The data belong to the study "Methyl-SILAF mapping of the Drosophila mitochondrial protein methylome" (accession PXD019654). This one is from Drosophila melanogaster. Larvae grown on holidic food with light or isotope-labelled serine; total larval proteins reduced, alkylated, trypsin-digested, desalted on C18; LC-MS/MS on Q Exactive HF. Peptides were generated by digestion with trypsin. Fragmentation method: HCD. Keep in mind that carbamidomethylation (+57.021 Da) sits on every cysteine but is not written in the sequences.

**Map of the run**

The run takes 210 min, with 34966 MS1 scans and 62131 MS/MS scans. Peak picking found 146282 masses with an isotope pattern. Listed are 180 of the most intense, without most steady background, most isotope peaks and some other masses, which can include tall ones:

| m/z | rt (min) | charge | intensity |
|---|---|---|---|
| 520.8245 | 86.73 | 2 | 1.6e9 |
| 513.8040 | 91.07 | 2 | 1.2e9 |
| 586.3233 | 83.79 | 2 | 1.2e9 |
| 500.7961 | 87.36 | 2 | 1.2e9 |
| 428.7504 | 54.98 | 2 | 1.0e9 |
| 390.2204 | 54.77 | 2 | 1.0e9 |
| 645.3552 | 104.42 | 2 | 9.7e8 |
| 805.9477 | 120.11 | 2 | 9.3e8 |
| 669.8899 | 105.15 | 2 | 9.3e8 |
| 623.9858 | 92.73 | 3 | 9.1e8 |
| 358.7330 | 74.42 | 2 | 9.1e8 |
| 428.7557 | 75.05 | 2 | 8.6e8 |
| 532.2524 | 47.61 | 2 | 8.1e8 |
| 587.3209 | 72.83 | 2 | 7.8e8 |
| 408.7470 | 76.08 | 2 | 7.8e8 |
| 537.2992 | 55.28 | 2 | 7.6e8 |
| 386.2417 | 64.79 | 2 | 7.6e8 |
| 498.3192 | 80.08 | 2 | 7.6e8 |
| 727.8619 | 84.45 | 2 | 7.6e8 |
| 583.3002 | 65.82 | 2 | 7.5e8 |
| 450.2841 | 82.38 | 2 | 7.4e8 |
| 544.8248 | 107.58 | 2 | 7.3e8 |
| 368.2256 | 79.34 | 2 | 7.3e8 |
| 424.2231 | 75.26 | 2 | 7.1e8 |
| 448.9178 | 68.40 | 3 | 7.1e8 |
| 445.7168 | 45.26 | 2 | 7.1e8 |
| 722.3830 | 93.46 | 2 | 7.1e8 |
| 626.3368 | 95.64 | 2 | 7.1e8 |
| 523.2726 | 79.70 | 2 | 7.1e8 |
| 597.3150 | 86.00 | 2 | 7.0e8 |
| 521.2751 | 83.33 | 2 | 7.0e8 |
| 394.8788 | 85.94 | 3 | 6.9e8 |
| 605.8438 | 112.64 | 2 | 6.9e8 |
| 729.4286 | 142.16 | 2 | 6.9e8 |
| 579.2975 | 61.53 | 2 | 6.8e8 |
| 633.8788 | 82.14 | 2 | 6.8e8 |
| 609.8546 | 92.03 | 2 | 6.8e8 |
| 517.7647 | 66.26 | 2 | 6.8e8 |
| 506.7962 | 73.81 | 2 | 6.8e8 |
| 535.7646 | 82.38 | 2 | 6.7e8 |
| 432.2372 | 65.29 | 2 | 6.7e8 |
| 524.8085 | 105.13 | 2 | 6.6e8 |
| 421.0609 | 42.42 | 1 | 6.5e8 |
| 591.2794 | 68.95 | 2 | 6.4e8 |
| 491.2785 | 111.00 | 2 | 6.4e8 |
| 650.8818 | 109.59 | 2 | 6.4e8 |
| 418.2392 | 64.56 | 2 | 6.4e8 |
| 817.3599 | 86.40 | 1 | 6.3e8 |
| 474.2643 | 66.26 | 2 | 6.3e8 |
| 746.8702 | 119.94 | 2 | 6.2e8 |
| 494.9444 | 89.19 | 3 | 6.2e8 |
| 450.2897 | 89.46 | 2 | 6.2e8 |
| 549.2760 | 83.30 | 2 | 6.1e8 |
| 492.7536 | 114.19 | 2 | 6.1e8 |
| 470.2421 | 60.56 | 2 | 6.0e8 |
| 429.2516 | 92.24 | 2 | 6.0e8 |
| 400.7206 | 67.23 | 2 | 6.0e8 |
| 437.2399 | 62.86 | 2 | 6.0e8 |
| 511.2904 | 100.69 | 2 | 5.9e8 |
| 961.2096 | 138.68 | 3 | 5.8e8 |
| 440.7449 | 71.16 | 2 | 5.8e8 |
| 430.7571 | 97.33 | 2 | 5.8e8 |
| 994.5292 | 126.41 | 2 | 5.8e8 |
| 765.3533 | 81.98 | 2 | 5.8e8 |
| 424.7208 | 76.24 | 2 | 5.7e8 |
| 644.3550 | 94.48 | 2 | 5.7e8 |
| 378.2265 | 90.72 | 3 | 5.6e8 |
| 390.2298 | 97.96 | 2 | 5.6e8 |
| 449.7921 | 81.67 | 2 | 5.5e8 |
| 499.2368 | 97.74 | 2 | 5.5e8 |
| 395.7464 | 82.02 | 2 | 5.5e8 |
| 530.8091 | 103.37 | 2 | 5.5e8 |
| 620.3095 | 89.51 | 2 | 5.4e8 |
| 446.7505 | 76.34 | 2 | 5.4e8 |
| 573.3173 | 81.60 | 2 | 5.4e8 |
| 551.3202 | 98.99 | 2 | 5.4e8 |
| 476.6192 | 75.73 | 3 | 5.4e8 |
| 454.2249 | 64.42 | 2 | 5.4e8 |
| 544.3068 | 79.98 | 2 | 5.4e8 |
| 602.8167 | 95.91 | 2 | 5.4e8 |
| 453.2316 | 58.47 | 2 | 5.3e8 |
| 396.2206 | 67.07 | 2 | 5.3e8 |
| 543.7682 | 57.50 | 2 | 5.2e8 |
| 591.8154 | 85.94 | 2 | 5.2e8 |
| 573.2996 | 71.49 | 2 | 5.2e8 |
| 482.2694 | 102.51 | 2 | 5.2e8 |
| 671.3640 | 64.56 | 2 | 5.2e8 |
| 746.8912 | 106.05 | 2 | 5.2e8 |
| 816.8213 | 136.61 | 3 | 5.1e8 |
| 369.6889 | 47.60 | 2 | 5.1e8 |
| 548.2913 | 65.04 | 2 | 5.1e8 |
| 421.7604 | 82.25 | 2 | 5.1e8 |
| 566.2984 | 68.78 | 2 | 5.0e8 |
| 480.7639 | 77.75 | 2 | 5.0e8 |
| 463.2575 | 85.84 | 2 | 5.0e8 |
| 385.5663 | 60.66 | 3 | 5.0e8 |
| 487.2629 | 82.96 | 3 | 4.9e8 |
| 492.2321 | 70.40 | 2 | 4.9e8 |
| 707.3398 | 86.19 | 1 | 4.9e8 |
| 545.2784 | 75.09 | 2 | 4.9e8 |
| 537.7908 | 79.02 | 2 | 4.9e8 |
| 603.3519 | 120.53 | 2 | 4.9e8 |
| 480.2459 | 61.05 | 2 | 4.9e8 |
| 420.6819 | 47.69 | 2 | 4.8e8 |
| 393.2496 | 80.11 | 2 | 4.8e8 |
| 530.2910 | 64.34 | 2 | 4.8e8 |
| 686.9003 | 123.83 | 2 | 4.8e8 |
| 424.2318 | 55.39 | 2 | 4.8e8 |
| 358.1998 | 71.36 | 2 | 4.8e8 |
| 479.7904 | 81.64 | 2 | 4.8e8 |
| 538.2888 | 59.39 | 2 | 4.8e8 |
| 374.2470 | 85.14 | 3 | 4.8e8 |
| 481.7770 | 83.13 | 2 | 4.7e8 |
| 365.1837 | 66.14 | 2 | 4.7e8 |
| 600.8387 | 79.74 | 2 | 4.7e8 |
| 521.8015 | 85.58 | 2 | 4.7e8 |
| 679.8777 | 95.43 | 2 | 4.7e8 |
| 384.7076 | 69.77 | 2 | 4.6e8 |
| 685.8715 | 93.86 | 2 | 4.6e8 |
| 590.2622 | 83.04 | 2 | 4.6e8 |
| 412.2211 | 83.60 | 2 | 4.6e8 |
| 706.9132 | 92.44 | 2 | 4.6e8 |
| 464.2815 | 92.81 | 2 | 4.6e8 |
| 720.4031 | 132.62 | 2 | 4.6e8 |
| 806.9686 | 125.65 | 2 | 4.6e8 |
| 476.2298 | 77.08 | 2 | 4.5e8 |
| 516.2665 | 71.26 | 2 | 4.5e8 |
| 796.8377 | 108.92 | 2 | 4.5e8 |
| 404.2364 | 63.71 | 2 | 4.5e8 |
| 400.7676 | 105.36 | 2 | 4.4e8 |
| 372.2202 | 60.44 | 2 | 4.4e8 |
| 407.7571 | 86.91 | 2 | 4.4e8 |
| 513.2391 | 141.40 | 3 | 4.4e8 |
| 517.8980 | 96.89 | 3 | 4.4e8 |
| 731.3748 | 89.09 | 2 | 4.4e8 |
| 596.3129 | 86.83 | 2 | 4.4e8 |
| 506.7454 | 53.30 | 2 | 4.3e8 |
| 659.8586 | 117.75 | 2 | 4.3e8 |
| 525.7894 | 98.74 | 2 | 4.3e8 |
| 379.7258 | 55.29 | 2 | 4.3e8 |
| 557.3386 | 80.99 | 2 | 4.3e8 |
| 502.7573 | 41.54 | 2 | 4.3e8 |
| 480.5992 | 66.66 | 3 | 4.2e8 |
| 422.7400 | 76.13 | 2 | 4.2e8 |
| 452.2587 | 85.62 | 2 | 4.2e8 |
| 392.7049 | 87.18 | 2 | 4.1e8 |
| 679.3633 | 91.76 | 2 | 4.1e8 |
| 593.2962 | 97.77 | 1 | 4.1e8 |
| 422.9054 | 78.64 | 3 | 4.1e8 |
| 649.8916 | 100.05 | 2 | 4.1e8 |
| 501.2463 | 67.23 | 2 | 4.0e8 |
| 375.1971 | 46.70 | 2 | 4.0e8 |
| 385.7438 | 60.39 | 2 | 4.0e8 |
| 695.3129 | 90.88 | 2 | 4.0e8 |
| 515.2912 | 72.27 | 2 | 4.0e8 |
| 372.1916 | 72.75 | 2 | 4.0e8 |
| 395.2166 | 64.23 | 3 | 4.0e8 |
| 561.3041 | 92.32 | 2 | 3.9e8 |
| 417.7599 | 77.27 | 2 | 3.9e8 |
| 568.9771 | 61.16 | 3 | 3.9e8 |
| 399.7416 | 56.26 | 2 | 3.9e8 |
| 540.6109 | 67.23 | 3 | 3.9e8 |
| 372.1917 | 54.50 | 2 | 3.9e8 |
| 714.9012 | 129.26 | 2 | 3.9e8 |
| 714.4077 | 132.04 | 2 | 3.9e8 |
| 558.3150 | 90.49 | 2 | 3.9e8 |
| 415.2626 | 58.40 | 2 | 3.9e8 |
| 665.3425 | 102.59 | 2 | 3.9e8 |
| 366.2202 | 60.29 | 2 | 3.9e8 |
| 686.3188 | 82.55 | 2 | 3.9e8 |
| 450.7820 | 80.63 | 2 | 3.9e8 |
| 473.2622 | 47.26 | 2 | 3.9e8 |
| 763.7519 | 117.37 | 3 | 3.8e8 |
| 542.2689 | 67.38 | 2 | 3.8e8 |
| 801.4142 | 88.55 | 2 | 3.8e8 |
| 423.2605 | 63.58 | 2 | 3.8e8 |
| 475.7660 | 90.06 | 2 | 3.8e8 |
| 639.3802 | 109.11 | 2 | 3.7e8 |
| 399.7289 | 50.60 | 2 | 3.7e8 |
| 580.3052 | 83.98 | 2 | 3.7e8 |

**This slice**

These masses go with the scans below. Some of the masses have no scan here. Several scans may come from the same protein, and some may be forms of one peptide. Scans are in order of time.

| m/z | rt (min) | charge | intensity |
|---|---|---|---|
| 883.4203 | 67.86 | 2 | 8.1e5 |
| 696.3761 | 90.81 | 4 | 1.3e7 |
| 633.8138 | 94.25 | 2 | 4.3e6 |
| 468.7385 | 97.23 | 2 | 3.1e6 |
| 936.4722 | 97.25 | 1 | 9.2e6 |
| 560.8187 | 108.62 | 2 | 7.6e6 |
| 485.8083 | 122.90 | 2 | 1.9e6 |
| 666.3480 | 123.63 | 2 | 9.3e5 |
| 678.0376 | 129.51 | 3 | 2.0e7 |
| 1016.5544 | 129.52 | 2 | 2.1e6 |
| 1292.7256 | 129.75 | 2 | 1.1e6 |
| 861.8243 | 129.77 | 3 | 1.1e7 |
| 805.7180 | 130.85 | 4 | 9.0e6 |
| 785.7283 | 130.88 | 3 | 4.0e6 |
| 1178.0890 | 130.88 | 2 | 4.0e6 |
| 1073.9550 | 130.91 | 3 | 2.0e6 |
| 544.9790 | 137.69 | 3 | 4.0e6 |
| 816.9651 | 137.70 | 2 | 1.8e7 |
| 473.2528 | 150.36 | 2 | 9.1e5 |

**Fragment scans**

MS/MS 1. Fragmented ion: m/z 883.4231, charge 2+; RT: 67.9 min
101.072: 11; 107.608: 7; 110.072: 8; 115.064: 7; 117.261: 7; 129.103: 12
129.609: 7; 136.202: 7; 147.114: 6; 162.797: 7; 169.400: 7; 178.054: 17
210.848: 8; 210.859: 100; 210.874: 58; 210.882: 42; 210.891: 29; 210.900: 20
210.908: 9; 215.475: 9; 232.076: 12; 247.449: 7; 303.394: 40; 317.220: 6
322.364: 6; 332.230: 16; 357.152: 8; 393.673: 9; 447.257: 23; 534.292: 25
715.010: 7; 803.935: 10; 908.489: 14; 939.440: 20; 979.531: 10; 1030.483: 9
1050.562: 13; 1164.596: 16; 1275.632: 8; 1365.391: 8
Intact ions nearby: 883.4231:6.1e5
Marked peaks:
  147.11 y(1) +K
  332.23 y(3) +GK
  447.26 y(4) +N[+0.9840]
  534.29 y(5) +S
  908.49 y(8) +NFL
  979.53 y(9) +A
  1050.56 y(10) +A
  1164.60 y(11) +N
  232.08 b(2) +AC
  129.10 y(1)-H2O
  1275.63 y(12)-NH3
  357.15 int(NQN)
  101.07 imm(Q)
Peptide: ACQNQNAANFLSN[+0.9840]GKK (99%)
From: oxaloacetate tautomerase (Q1EC44)

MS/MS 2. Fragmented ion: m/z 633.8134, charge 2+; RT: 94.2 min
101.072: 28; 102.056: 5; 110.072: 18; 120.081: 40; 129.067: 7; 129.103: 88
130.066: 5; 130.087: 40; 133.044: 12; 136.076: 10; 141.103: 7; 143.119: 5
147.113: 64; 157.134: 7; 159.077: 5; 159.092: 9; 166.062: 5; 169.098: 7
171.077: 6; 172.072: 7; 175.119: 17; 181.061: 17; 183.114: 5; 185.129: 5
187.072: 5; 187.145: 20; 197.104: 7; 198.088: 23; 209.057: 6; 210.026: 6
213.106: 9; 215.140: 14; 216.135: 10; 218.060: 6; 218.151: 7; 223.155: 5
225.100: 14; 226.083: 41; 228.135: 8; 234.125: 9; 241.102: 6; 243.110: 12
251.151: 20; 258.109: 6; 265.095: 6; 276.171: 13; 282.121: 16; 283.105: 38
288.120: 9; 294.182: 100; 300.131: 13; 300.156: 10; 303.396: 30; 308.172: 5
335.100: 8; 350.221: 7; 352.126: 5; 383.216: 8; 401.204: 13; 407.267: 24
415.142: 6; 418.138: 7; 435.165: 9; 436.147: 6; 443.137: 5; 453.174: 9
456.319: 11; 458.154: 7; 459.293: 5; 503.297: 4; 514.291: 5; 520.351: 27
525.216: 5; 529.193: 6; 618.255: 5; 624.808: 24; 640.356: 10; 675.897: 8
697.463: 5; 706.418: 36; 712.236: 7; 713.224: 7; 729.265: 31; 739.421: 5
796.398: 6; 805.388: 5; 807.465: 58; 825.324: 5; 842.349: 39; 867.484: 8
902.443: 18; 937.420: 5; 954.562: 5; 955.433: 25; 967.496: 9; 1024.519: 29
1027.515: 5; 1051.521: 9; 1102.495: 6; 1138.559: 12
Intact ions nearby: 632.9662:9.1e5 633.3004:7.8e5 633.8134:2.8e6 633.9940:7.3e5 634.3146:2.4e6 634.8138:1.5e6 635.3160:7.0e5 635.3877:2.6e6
Marked peaks:
  147.11 y(1) +K
  294.18 y(2) +F
  407.27 y(3) +I
  520.35 y(4) +L
  706.42 y(6) +AD
  807.47 y(7) +T
  967.50 y(8) +C
  1024.52 y(9) +G
  1138.56 y(10) +N
  243.11 b(2) +QN
  300.13 b(3) +G
  129.10 y(1)-H2O
  130.09 y(1)-NH3
  276.17 y(2)-H2O
  225.10 b(2)-H2O
  226.08 b(2)-NH3
  282.12 b(3)-H2O
  283.11 b(3)-NH3
  443.14 b(4)-NH3
  729.27 b(7)-H2O
  842.35 b(8)-H2O
  955.43 b(9)-H2O
  1102.50 b(10)-H2O
  101.07 a(1)
  624.81 prec-H2O++
  159.08 int(AD-CO)
  172.07 int(NG)
  187.07 int(AD)
  218.06 int(GC)
  288.12 int(TAD)
  300.16 int(ADL)
  401.20 int(TADL)
  120.08 imm(F)
  133.04 imm(C(cam))
Peptide: QNGCTADLIFK (99%)
From: oxaloacetate tautomerase (Q1EC44)

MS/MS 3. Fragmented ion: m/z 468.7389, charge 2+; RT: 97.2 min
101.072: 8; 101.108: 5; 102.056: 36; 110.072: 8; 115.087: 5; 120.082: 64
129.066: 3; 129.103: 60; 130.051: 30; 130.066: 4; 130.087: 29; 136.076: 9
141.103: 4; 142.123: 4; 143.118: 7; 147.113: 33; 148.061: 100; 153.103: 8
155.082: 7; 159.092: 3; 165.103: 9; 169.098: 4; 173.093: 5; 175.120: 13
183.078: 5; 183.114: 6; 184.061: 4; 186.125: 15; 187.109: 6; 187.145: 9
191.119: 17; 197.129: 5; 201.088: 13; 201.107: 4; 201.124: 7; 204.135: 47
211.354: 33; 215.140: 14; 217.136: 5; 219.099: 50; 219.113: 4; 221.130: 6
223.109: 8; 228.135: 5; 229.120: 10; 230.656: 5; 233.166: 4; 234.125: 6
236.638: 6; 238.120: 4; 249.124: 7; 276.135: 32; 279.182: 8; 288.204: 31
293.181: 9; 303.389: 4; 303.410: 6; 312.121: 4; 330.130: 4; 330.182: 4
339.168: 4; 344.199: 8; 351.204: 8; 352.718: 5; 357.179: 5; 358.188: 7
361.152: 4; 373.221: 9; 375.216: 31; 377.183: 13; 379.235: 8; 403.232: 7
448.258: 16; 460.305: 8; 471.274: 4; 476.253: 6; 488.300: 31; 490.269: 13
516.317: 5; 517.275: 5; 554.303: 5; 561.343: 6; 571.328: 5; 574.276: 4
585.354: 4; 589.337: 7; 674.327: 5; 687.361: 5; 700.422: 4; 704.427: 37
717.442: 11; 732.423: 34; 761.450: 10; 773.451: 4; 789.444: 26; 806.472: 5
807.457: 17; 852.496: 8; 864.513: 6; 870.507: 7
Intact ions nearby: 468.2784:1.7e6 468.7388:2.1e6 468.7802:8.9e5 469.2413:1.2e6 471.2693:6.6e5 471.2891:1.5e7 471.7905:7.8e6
Marked peaks:
  148.06 y(1) +E
  219.10 y(2) +A
  215.14 b(2) +LT
  490.27 b(4) +FQ
  589.34 b(5) +V
  130.05 y(1)-H2O
  201.09 y(2)-H2O
  330.13 y(3)-H2O
  197.13 b(2)-H2O
  344.20 b(3)-H2O
  571.33 b(5)-H2O
  187.15 a(2)
  339.17 int(QVE-H2O)
  357.18 int(QVE)
  377.18 int(TFQ)
  476.25 int(TFQV)
  101.07 imm(Q)
  102.06 imm(E)
  120.08 imm(F)
Peptide: LTFQVEAE (98%)
From: oxaloacetate tautomerase (Q1EC44)
Probable co-eluting peptide: AFRIPFGK, 2+, precursor 468.28. Ions: y(1) 147.11, y(2) 204.14, b(2) 219.11, y(3) 351.20, b(3) 375.22, y(4) 448.26, b(4) 488.30, y(5) 561.34, b(5) 585.35, y(6) 717.44, b(6) 732.42, b(7) 789.44, y(7) 864.51

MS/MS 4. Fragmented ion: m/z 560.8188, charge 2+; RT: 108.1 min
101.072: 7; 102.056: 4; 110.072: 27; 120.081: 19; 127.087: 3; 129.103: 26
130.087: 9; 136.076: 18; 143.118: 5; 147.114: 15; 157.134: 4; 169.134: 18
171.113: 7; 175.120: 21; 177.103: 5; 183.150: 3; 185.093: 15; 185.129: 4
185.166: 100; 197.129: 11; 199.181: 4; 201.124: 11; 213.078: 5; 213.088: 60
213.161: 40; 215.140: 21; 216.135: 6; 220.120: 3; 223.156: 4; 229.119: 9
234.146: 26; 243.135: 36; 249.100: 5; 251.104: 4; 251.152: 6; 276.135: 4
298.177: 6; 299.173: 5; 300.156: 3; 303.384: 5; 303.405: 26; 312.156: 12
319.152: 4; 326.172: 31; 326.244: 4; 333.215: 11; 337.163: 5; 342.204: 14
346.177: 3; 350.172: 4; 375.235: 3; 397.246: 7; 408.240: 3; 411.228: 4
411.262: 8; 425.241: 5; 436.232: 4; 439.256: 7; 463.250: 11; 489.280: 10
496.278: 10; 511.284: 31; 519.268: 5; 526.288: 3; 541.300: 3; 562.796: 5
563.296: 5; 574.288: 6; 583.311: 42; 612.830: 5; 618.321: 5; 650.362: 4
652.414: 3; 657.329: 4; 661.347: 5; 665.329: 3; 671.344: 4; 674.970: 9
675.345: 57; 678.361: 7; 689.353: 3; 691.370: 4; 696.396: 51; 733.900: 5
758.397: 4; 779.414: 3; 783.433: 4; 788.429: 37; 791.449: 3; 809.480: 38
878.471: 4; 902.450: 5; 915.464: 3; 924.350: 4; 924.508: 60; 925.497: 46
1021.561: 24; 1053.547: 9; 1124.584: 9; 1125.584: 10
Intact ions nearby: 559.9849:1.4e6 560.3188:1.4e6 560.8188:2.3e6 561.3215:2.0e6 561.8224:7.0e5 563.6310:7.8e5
Marked peaks:
  147.11 y(1) +K
  234.15 y(2) +S
  333.22 y(3) +V
  496.28 y(4) +Y
  583.31 y(5) +S
  696.40 y(6) +I
  809.48 y(7) +I
  924.51 y(8) +D
  1021.56 y(9) +P
  511.28 y(9)++
  197.13 b(2) +VP
  312.16 b(3) +D
  425.24 b(4) +I
  788.43 b(7) +ISY
  129.10 y(1)-H2O
  130.09 y(1)-NH3
  216.14 y(2)-H2O
  169.13 a(2)
  397.25 a(4)
  326.17 int(PDI)
  342.20 int(DII)
  350.17 int(SYV)
  439.26 int(PDII)
  526.29 int(PDIIS)
  689.35 int(PDIISY)
  136.08 imm(Y)
Peptide: VPDIISYVSK (99%)
From: oxaloacetate tautomerase (Q1EC44)

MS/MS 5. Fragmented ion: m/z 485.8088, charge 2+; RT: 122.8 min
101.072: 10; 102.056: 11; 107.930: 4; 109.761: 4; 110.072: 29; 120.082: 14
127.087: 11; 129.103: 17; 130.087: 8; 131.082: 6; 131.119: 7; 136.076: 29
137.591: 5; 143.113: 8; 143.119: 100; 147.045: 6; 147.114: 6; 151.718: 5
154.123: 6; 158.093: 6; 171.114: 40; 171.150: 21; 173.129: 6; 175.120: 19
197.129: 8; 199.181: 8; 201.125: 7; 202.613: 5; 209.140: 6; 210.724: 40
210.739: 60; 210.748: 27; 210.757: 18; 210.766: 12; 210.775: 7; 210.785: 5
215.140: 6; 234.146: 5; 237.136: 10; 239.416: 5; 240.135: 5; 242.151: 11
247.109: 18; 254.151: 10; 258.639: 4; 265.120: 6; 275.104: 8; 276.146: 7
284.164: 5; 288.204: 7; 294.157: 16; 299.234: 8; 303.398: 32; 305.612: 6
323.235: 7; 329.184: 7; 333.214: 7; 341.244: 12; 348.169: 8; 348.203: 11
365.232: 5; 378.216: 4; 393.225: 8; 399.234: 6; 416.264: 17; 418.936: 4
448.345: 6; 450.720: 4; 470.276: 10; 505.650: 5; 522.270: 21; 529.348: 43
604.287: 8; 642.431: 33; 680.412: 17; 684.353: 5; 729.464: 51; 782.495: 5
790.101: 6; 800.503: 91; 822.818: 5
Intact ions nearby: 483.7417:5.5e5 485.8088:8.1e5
Marked peaks:
  175.12 y(1) +R
  288.20 y(2) +L
  416.26 y(3) +Q
  529.35 y(4) +L
  642.43 y(5) +L
  729.46 y(6) +S
  365.23 y(6)++
  800.50 y(7) +A
  171.11 b(2) +GI
  242.15 b(3) +A
  329.18 b(4) +S
  158.09 y(1)-NH3
  399.23 y(3)-NH3
  782.50 y(7)-H2O
  143.12 a(2)
  101.07 imm(Q)
Peptide: GIASLLQLR (99%)
From: Microsomal triacylglycerol transfer protein (Mtp, Q9VIH3)

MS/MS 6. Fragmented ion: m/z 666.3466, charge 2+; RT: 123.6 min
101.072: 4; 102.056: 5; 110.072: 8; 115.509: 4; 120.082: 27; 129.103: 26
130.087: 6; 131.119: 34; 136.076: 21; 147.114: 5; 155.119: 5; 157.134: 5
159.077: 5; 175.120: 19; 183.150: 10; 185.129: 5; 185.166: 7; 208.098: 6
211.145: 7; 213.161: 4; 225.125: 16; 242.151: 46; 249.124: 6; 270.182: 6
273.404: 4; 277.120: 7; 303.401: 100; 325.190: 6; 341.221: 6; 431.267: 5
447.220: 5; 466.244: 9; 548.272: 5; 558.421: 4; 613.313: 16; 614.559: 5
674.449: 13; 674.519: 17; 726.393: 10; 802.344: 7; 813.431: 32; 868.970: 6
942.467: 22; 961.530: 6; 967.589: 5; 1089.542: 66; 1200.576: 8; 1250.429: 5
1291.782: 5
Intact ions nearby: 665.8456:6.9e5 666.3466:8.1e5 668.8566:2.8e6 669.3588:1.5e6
Marked peaks:
  175.12 y(1) +R
  466.24 y(3) +YQ
  613.31 y(4) +F
  726.39 y(5) +I
  813.43 y(6) +S
  942.47 y(7) +E
  1089.54 y(8) +F
  242.15 b(2) +LQ
  1200.58 y(9)-NH3
  225.13 b(2)-NH3
  249.12 int(FE-CO)
  277.12 int(FE)
  101.07 imm(Q)
  102.06 imm(E)
  120.08 imm(F)
  136.08 imm(Y)
Peptide: LQFESIFYQR selected as M+1 (99%)
From: Microsomal triacylglycerol transfer protein (Mtp, Q9VIH3)

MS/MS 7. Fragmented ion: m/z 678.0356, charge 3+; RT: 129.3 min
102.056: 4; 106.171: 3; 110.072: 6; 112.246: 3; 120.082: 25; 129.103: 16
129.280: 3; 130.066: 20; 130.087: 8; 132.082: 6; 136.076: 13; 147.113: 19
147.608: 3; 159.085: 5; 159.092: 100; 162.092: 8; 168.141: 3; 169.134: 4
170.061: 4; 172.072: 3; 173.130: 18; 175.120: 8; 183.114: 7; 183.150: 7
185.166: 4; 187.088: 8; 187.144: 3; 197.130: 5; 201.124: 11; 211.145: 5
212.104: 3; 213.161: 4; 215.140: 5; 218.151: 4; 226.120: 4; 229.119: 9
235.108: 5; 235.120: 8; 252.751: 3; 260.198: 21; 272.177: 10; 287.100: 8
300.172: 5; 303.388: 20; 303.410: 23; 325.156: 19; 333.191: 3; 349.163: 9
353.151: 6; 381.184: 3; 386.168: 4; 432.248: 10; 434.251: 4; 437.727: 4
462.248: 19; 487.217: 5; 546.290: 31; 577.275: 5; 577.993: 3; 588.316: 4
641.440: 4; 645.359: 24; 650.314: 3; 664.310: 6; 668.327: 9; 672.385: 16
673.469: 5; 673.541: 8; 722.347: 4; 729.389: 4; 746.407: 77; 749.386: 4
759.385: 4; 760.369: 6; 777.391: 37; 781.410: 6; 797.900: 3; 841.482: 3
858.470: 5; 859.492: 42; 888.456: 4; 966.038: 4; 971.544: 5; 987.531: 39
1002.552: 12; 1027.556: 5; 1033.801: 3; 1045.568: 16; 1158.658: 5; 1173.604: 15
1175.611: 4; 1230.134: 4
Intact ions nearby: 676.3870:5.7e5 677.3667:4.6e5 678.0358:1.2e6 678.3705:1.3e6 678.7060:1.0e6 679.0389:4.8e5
Marked peaks:
  147.11 y(1) +K
  260.20 y(2) +L
  432.25 y(4) +GD
  546.29 y(5) +N
  645.36 y(6) +V
  746.41 y(7) +T
  859.49 y(8) +L
  1045.57 y(9) +W
  1158.66 y(10) +L
  201.12 b(2) +VT
  664.31 b(6)
  777.39 b(7) +L
  437.73 b(8)++ +P
  987.53 b(9) +L
  1173.60 b(10) +W
  129.10 y(1)-H2O
  130.09 y(1)-NH3
  841.48 y(8)-H2O
  1027.56 y(9)-H2O
  183.11 b(2)-H2O
  759.39 b(7)-H2O
  760.37 b(7)-NH3
  173.13 a(2)
  172.07 int(NG)
  183.15 int(LP-CO)
  187.14 int(LT-CO)
  197.13 int(LT-H2O)
  211.15 int(LP)
  215.14 int(LT)
  229.12 int(DL)
  235.12 int(PH)
  272.18 int(LW-CO)
  287.10 int(NGD)
  300.17 int(LW)
  349.16 int(PHN)
  386.17 int(VNGD)
  462.25 int(PHNL)
  672.39 int(PHNLPL)
  110.07 imm(H)
  159.09 imm(W)
Peptide: VTDPHNLPLWLTVNGDLK (99%)
From: oxaloacetate tautomerase (Q1EC44)

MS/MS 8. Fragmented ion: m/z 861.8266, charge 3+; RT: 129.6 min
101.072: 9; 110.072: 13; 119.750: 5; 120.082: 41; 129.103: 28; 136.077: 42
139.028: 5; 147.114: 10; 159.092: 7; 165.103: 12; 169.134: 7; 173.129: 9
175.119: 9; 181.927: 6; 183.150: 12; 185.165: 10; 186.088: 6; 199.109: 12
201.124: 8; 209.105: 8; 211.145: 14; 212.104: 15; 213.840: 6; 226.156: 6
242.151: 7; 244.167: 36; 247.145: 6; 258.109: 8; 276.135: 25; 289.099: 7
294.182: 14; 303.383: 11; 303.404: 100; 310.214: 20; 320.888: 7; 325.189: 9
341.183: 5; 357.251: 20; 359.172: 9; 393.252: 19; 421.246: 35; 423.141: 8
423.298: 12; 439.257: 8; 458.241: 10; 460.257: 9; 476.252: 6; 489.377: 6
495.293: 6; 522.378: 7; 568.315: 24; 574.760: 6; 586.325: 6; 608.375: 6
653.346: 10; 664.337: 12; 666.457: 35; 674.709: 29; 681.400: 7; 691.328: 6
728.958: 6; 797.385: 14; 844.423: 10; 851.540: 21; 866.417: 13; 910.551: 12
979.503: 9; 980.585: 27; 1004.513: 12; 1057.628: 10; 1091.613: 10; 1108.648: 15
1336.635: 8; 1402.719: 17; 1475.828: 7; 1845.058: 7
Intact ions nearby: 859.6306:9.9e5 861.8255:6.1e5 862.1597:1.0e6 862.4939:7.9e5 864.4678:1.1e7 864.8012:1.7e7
Marked peaks:
  147.11 y(1) +K
  244.17 y(2) +P
  357.25 y(3) +L
  666.46 y(6) +PIV
  851.54 y(8) +GQ
  980.59 y(9) +E
  1108.65 y(10) +Q
  439.26 b(4)
  586.33 b(5) +F
  1475.83 b(13)
  129.10 y(1)-H2O
  226.16 y(2)-H2O
  1091.61 y(10)-NH3
  421.25 b(4)-H2O
  568.32 b(5)-H2O
  681.40 b(6)-H2O
  199.11 a(2)
  310.21 int(PLV)
  423.30 int(PIVL)
  101.07 imm(Q)
  120.08 imm(F)
  136.08 imm(Y)
Peptide: EPLVFLKPTSSYLQEGQPIVLPK (90%)
From: oxaloacetate tautomerase (Q1EC44)

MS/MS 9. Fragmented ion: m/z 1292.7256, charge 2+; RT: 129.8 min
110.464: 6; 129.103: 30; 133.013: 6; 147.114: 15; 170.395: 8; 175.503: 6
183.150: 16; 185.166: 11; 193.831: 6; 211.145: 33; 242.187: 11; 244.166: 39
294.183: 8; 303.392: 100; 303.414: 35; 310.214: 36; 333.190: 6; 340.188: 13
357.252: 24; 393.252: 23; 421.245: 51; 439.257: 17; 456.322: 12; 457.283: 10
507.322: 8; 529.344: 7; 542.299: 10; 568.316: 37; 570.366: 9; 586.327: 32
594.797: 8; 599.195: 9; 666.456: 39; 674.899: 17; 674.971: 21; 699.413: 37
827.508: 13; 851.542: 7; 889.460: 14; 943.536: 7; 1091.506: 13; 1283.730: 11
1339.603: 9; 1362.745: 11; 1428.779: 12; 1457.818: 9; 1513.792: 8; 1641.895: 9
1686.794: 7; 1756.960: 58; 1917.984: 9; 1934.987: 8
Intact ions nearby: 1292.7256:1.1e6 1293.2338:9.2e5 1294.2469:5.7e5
Marked peaks:
  147.11 y(1) +K
  244.17 y(2) +P
  357.25 y(3) +L
  456.32 y(4) +V
  666.46 y(6) +PI
  851.54 y(8) +GQ
  1756.96 y(16)
  340.19 b(3) +EPL
  439.26 b(4) +V
  586.33 b(5) +F
  699.41 b(6) +L
  827.51 b(7) +K
  1362.75 b(12)
  129.10 y(1)-H2O
  1641.90 y(15)-H2O
  421.25 b(4)-H2O
  568.32 b(5)-H2O
  1457.82 b(13)-H2O
  1283.73 prec-NH3++
  183.15 int(PL-CO)
  211.15 int(PL)
  242.19 int(LK)
  310.21 int(PLV)
  457.28 int(PLVF)
  570.37 int(PLVFL)
Peptide: EPLVFLKPTSSYLQEGQPIVLPK selected as M+1 (90%)
From: oxaloacetate tautomerase (Q1EC44)

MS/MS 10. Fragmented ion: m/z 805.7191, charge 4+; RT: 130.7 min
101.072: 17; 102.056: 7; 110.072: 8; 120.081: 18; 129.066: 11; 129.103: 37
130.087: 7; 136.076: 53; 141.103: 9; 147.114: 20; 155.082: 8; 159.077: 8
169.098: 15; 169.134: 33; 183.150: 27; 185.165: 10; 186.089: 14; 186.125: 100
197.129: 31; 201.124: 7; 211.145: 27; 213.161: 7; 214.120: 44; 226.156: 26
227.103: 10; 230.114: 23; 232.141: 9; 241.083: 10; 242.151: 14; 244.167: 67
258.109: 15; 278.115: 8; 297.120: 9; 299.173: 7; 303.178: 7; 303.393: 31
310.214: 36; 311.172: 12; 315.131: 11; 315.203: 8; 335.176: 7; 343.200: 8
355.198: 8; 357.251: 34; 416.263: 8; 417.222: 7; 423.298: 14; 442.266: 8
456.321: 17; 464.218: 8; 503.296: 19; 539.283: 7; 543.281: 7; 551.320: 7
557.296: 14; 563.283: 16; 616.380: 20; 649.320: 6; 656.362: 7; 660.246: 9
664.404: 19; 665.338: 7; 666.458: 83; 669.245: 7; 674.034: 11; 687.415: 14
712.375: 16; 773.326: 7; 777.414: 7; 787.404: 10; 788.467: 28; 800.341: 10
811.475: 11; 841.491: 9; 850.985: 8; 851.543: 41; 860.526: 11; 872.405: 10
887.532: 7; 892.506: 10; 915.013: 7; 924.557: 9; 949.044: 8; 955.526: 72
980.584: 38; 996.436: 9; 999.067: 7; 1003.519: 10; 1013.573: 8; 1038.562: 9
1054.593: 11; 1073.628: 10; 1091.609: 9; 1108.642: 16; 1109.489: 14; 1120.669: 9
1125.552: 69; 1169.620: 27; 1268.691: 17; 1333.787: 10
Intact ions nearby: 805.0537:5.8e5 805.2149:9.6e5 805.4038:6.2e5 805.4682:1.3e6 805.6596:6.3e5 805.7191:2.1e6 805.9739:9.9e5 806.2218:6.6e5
Marked peaks:
  147.11 y(1) +K
  244.17 y(2) +P
  357.25 y(3) +L
  456.32 y(4) +V
  666.46 y(6) +PI
  851.54 y(8) +GQ
  980.58 y(9) +E
  1108.64 y(10) +Q
  214.12 b(2) +NV
  311.17 b(3) +P
  1333.79 b(12)
  999.07 b(18)++
  129.10 y(1)-H2O
  130.09 y(1)-NH3
  226.16 y(2)-H2O
  1091.61 y(10)-NH3
  186.13 a(2)
  297.12 int(QEG-H2O)
  310.21 int(PLV)
  315.13 int(QEG)
  355.20 int(PKE)
  423.30 int(PIVL)
  551.32 int(PVPKE)
  649.32 int(PTSSYL)
  664.40 int(PKEPLV)
  101.07 imm(Q)
  102.06 imm(E)
  120.08 imm(F)
  136.08 imm(Y)
Peptide: NVPVPKEPLVFLKPTSSYLQEGQPIVLPK selected as M+2 (90%)
From: oxaloacetate tautomerase (Q1EC44)

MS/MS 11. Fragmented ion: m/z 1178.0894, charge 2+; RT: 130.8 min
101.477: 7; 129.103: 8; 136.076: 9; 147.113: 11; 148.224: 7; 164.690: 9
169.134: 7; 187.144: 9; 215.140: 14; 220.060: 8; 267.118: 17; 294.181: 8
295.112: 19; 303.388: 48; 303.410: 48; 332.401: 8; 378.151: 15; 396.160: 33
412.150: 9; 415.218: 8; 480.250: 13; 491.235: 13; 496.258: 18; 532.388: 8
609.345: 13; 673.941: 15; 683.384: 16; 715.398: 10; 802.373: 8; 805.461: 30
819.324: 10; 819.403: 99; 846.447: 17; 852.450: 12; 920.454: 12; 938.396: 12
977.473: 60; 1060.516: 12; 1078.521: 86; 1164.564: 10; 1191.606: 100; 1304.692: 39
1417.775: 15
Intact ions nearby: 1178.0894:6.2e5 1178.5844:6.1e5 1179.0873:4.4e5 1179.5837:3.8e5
Marked peaks:
  147.11 y(1) +K
  294.18 y(2) +F
  480.25 y(4) +DA
  819.40 y(8)
  920.45 y(9) +T
  977.47 y(10) +G
  1078.52 y(11) +T
  1191.61 y(12) +L
  1304.69 y(13) +I
  1417.78 y(14) +L
  295.11 b(2) +YM
  396.16 b(3) +T
  938.40 b(8)
  1164.56 b(10) +LI
  129.10 y(1)-H2O
  802.37 y(8)-NH3
  1060.52 y(11)-H2O
  378.15 b(3)-H2O
  491.24 b(4)-H2O
  267.12 a(2)
  187.14 int(TL-CO)
  215.14 int(TL)
  415.22 int(TLEA)
  136.08 imm(Y)
Peptide: YMTLEANDLILTGTPNGADAFK (99%)
From: oxaloacetate tautomerase (Q1EC44)

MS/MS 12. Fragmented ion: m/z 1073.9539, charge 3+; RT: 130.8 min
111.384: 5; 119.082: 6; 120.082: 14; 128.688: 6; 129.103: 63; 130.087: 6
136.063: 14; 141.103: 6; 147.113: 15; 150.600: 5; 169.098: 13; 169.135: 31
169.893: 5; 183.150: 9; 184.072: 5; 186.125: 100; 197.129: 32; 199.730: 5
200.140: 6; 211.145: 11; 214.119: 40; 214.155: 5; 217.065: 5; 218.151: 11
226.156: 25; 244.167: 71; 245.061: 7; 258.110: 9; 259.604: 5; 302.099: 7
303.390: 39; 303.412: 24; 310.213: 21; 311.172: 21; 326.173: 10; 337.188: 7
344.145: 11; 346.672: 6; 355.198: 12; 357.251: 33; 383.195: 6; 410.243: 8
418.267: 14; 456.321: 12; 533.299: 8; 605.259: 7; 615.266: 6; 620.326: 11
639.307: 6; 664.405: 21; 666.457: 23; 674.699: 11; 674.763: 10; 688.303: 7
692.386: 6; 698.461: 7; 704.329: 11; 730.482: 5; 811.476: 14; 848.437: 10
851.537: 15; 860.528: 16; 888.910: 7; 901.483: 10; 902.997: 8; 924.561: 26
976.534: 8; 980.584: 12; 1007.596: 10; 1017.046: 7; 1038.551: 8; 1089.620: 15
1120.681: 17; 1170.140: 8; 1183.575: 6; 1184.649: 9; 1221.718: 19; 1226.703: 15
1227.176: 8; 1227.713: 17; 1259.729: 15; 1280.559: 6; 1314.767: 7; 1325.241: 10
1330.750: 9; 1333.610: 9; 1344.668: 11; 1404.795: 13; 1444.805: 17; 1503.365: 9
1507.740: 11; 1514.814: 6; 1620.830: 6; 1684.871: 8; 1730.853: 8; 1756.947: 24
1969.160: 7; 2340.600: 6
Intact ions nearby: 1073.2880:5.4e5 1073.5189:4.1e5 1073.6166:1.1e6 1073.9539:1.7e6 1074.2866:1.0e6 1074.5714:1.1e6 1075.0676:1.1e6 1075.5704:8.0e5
Marked peaks:
  147.11 y(1) +K
  244.17 y(2) +P
  357.25 y(3) +L
  456.32 y(4) +V
  666.46 y(6) +PI
  851.54 y(8) +GQ
  980.58 y(9) +E
  1221.72 y(11) +LQ
  1756.95 y(16)
  1227.71 y(22)++
  1404.80 y(25)++ +PKE
  214.12 b(2) +NV
  311.17 b(3) +P
  410.24 b(4) +V
  1325.24 b(24)++
  129.10 y(1)-H2O
  130.09 y(1)-NH3
  226.16 y(2)-H2O
  186.13 a(2)
  310.21 int(PLV)
  337.19 int(PKE-H2O)
  355.20 int(PKE)
  664.41 int(PKEPLV)
  698.46 int(PLVFLK)
  120.08 imm(F)
Peptide: NVPVPKEPLVFLKPTSSYLQEGQPIVLPK selected as M+2 (99%)
From: oxaloacetate tautomerase (Q1EC44)

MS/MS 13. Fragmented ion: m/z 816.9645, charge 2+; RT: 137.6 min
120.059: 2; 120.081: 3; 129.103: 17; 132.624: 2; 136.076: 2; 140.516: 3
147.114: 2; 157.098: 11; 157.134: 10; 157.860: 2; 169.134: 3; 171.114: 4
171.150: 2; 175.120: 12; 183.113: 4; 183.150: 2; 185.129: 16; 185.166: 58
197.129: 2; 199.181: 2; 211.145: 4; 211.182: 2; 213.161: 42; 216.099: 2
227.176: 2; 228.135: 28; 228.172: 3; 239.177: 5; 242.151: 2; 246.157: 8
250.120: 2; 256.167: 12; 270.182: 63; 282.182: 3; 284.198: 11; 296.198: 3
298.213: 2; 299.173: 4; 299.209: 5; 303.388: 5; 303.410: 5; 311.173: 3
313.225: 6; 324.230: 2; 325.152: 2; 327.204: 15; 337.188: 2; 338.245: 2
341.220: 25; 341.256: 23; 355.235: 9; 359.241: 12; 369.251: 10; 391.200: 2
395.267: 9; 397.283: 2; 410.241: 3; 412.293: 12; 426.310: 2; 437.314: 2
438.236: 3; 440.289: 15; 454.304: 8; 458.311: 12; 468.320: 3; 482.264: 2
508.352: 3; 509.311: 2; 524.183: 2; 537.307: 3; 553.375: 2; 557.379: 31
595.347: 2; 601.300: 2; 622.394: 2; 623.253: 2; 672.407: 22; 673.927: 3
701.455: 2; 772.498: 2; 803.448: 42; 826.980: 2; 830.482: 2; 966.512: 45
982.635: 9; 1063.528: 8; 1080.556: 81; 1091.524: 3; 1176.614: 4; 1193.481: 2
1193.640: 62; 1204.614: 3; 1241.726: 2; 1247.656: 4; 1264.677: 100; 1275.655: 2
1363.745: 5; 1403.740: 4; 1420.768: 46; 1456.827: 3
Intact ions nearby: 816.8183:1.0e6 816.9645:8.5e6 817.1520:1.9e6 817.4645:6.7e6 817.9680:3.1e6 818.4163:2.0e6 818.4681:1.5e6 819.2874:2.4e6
Marked peaks:
  175.12 y(1) +R
  246.16 y(2) +A
  359.24 y(3) +L
  458.31 y(4) +V
  557.38 y(5) +V
  672.41 y(6) +D
  803.45 y(7) +M
  966.51 y(8) +Y
  1080.56 y(9) +N
  1193.64 y(10) +L
  1264.68 y(11) +A
  1363.75 y(12) +V
  1420.77 y(13) +G
  213.16 b(2) +IV
  270.18 b(3) +G
  369.25 b(4) +V
  440.29 b(5) +A
  553.38 b(6) +L
  830.48 b(8) +NY
  1063.53 y(9)-NH3
  1176.61 y(10)-NH3
  1247.66 y(11)-NH3
  1403.74 y(13)-NH3
  185.17 a(2)
  341.26 a(4)
  412.29 a(5)
  129.10 int(VG-CO)
  157.10 int(VG)
  171.11 int(VA)
  228.14 int(LN)
  256.17 int(VGV)
  299.17 int(ALN)
  327.20 int(VGVA)
  341.22 int(GVAL)
  391.20 int(LNY)
  524.18 int(NYMD)
  136.08 imm(Y)
Peptide: IVGVALNYMDVVLAR (99%)
From: oxaloacetate tautomerase (Q1EC44)
Probable co-eluting peptide: ALVAIITNPVNTCVPIAAEILKK, 3+, precursor 816.82. Ions: y(1) 147.11, b(2) 185.13, b(3) 284.20, b(4) 355.24, b(5) 468.32, y(6) 701.46, y(7) 772.50, y(9) 982.64, y(11) 1241.73, y(13) 1456.83

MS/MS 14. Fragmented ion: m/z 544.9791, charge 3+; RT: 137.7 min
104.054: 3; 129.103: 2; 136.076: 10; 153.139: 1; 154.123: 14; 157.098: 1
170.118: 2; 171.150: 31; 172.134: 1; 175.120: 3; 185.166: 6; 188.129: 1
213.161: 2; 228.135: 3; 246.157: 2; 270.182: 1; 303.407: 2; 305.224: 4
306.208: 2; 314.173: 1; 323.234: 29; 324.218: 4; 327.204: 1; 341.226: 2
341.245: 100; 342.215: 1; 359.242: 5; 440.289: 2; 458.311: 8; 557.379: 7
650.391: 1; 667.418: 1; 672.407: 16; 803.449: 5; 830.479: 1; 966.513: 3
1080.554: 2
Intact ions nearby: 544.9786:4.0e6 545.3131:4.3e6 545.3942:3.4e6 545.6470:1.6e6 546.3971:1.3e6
Same neutral mass as scan 13, at another charge and at about the same time. Shared peaks include that scan's y(2), y(3), y(4), y(5), y(6), y(7), y(8) and y(9).
Marked peaks:
  175.12 y(1) +R
  246.16 y(2) +A
  359.24 y(3) +L
  458.31 y(4) +V
  557.38 y(5) +V
  672.41 y(6) +D
  803.45 y(7) +M
  966.51 y(8) +Y
  1080.55 y(9) +N
  213.16 b(2) +IV
  270.18 b(3) +G
  440.29 b(5) +VA
  667.42 b(7) +LN
  830.48 b(8) +Y
  342.22 y(3)-NH3
  650.39 b(7)-NH3
  185.17 a(2)
  228.14 int(GVA)
  314.17 int(DVV)
  327.20 int(VGVA)
  104.05 imm(M)
  136.08 imm(Y)
Peptide: IVGVALNYMDVVLAR (99%)
From: oxaloacetate tautomerase (Q1EC44)

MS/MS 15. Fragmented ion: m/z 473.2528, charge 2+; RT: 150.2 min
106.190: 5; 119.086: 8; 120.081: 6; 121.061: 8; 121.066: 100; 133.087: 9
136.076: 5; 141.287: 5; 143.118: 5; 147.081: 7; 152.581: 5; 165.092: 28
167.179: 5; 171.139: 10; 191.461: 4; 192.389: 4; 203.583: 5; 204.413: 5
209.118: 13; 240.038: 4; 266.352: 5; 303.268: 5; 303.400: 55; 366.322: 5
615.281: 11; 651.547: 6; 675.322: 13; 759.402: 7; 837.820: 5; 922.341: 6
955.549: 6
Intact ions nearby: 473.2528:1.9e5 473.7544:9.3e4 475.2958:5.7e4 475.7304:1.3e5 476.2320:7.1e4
Marked peaks: -
Peptide: no confident match

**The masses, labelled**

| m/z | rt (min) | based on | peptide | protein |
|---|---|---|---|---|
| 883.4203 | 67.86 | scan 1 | ACQNQNAANFLSN[+0.9840]GKK | oxaloacetate tautomerase (Q1EC44) |
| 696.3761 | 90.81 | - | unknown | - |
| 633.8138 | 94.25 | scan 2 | QNGCTADLIFK | oxaloacetate tautomerase (Q1EC44) |
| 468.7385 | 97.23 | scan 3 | LTFQVEAE | oxaloacetate tautomerase (Q1EC44) |
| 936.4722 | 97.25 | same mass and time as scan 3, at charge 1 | LTFQVEAE | oxaloacetate tautomerase (Q1EC44) |
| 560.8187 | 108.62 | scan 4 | VPDIISYVSK | oxaloacetate tautomerase (Q1EC44) |
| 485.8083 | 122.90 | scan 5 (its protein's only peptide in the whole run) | GIASLLQLR | Mtp (rests on one peptide) |
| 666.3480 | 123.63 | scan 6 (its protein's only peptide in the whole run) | LQFESIFYQR selected as M+1 | Mtp (rests on one peptide) |
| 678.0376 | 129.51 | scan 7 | VTDPHNLPLWLTVNGDLK | oxaloacetate tautomerase (Q1EC44) |
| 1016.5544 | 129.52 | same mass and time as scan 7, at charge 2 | VTDPHNLPLWLTVNGDLK | oxaloacetate tautomerase (Q1EC44) |
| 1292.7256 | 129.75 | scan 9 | EPLVFLKPTSSYLQEGQPIVLPK selected as M+1 | oxaloacetate tautomerase (Q1EC44) |
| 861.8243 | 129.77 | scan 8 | EPLVFLKPTSSYLQEGQPIVLPK | oxaloacetate tautomerase (Q1EC44) |
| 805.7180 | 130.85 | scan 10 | NVPVPKEPLVFLKPTSSYLQEGQPIVLPK selected as M+2 | oxaloacetate tautomerase (Q1EC44) |
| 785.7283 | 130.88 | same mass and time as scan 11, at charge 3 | YMTLEANDLILTGTPNGADAFK | oxaloacetate tautomerase (Q1EC44) |
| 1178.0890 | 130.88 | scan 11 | YMTLEANDLILTGTPNGADAFK | oxaloacetate tautomerase (Q1EC44) |
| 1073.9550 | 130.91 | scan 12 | NVPVPKEPLVFLKPTSSYLQEGQPIVLPK selected as M+2 | oxaloacetate tautomerase (Q1EC44) |
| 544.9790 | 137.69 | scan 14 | IVGVALNYMDVVLAR | oxaloacetate tautomerase (Q1EC44) |
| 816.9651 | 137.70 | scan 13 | IVGVALNYMDVVLAR | oxaloacetate tautomerase (Q1EC44) |
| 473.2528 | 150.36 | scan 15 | unknown | - |

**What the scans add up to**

- Scans 1, 2, 3, 4, 7, 8, 9, 10, 11, 12, 13 and 14: 9 peptides of oxaloacetate tautomerase (Q1EC44). These scans cover residues 18-77, 154-214 and 229-236 of its 236 residues.
- Scans 5 and 6: 2 peptides of Microsomal triacylglycerol transfer protein (Mtp, Q9VIH3). These scans cover residues 134-142 and 507-516 of its 886 residues.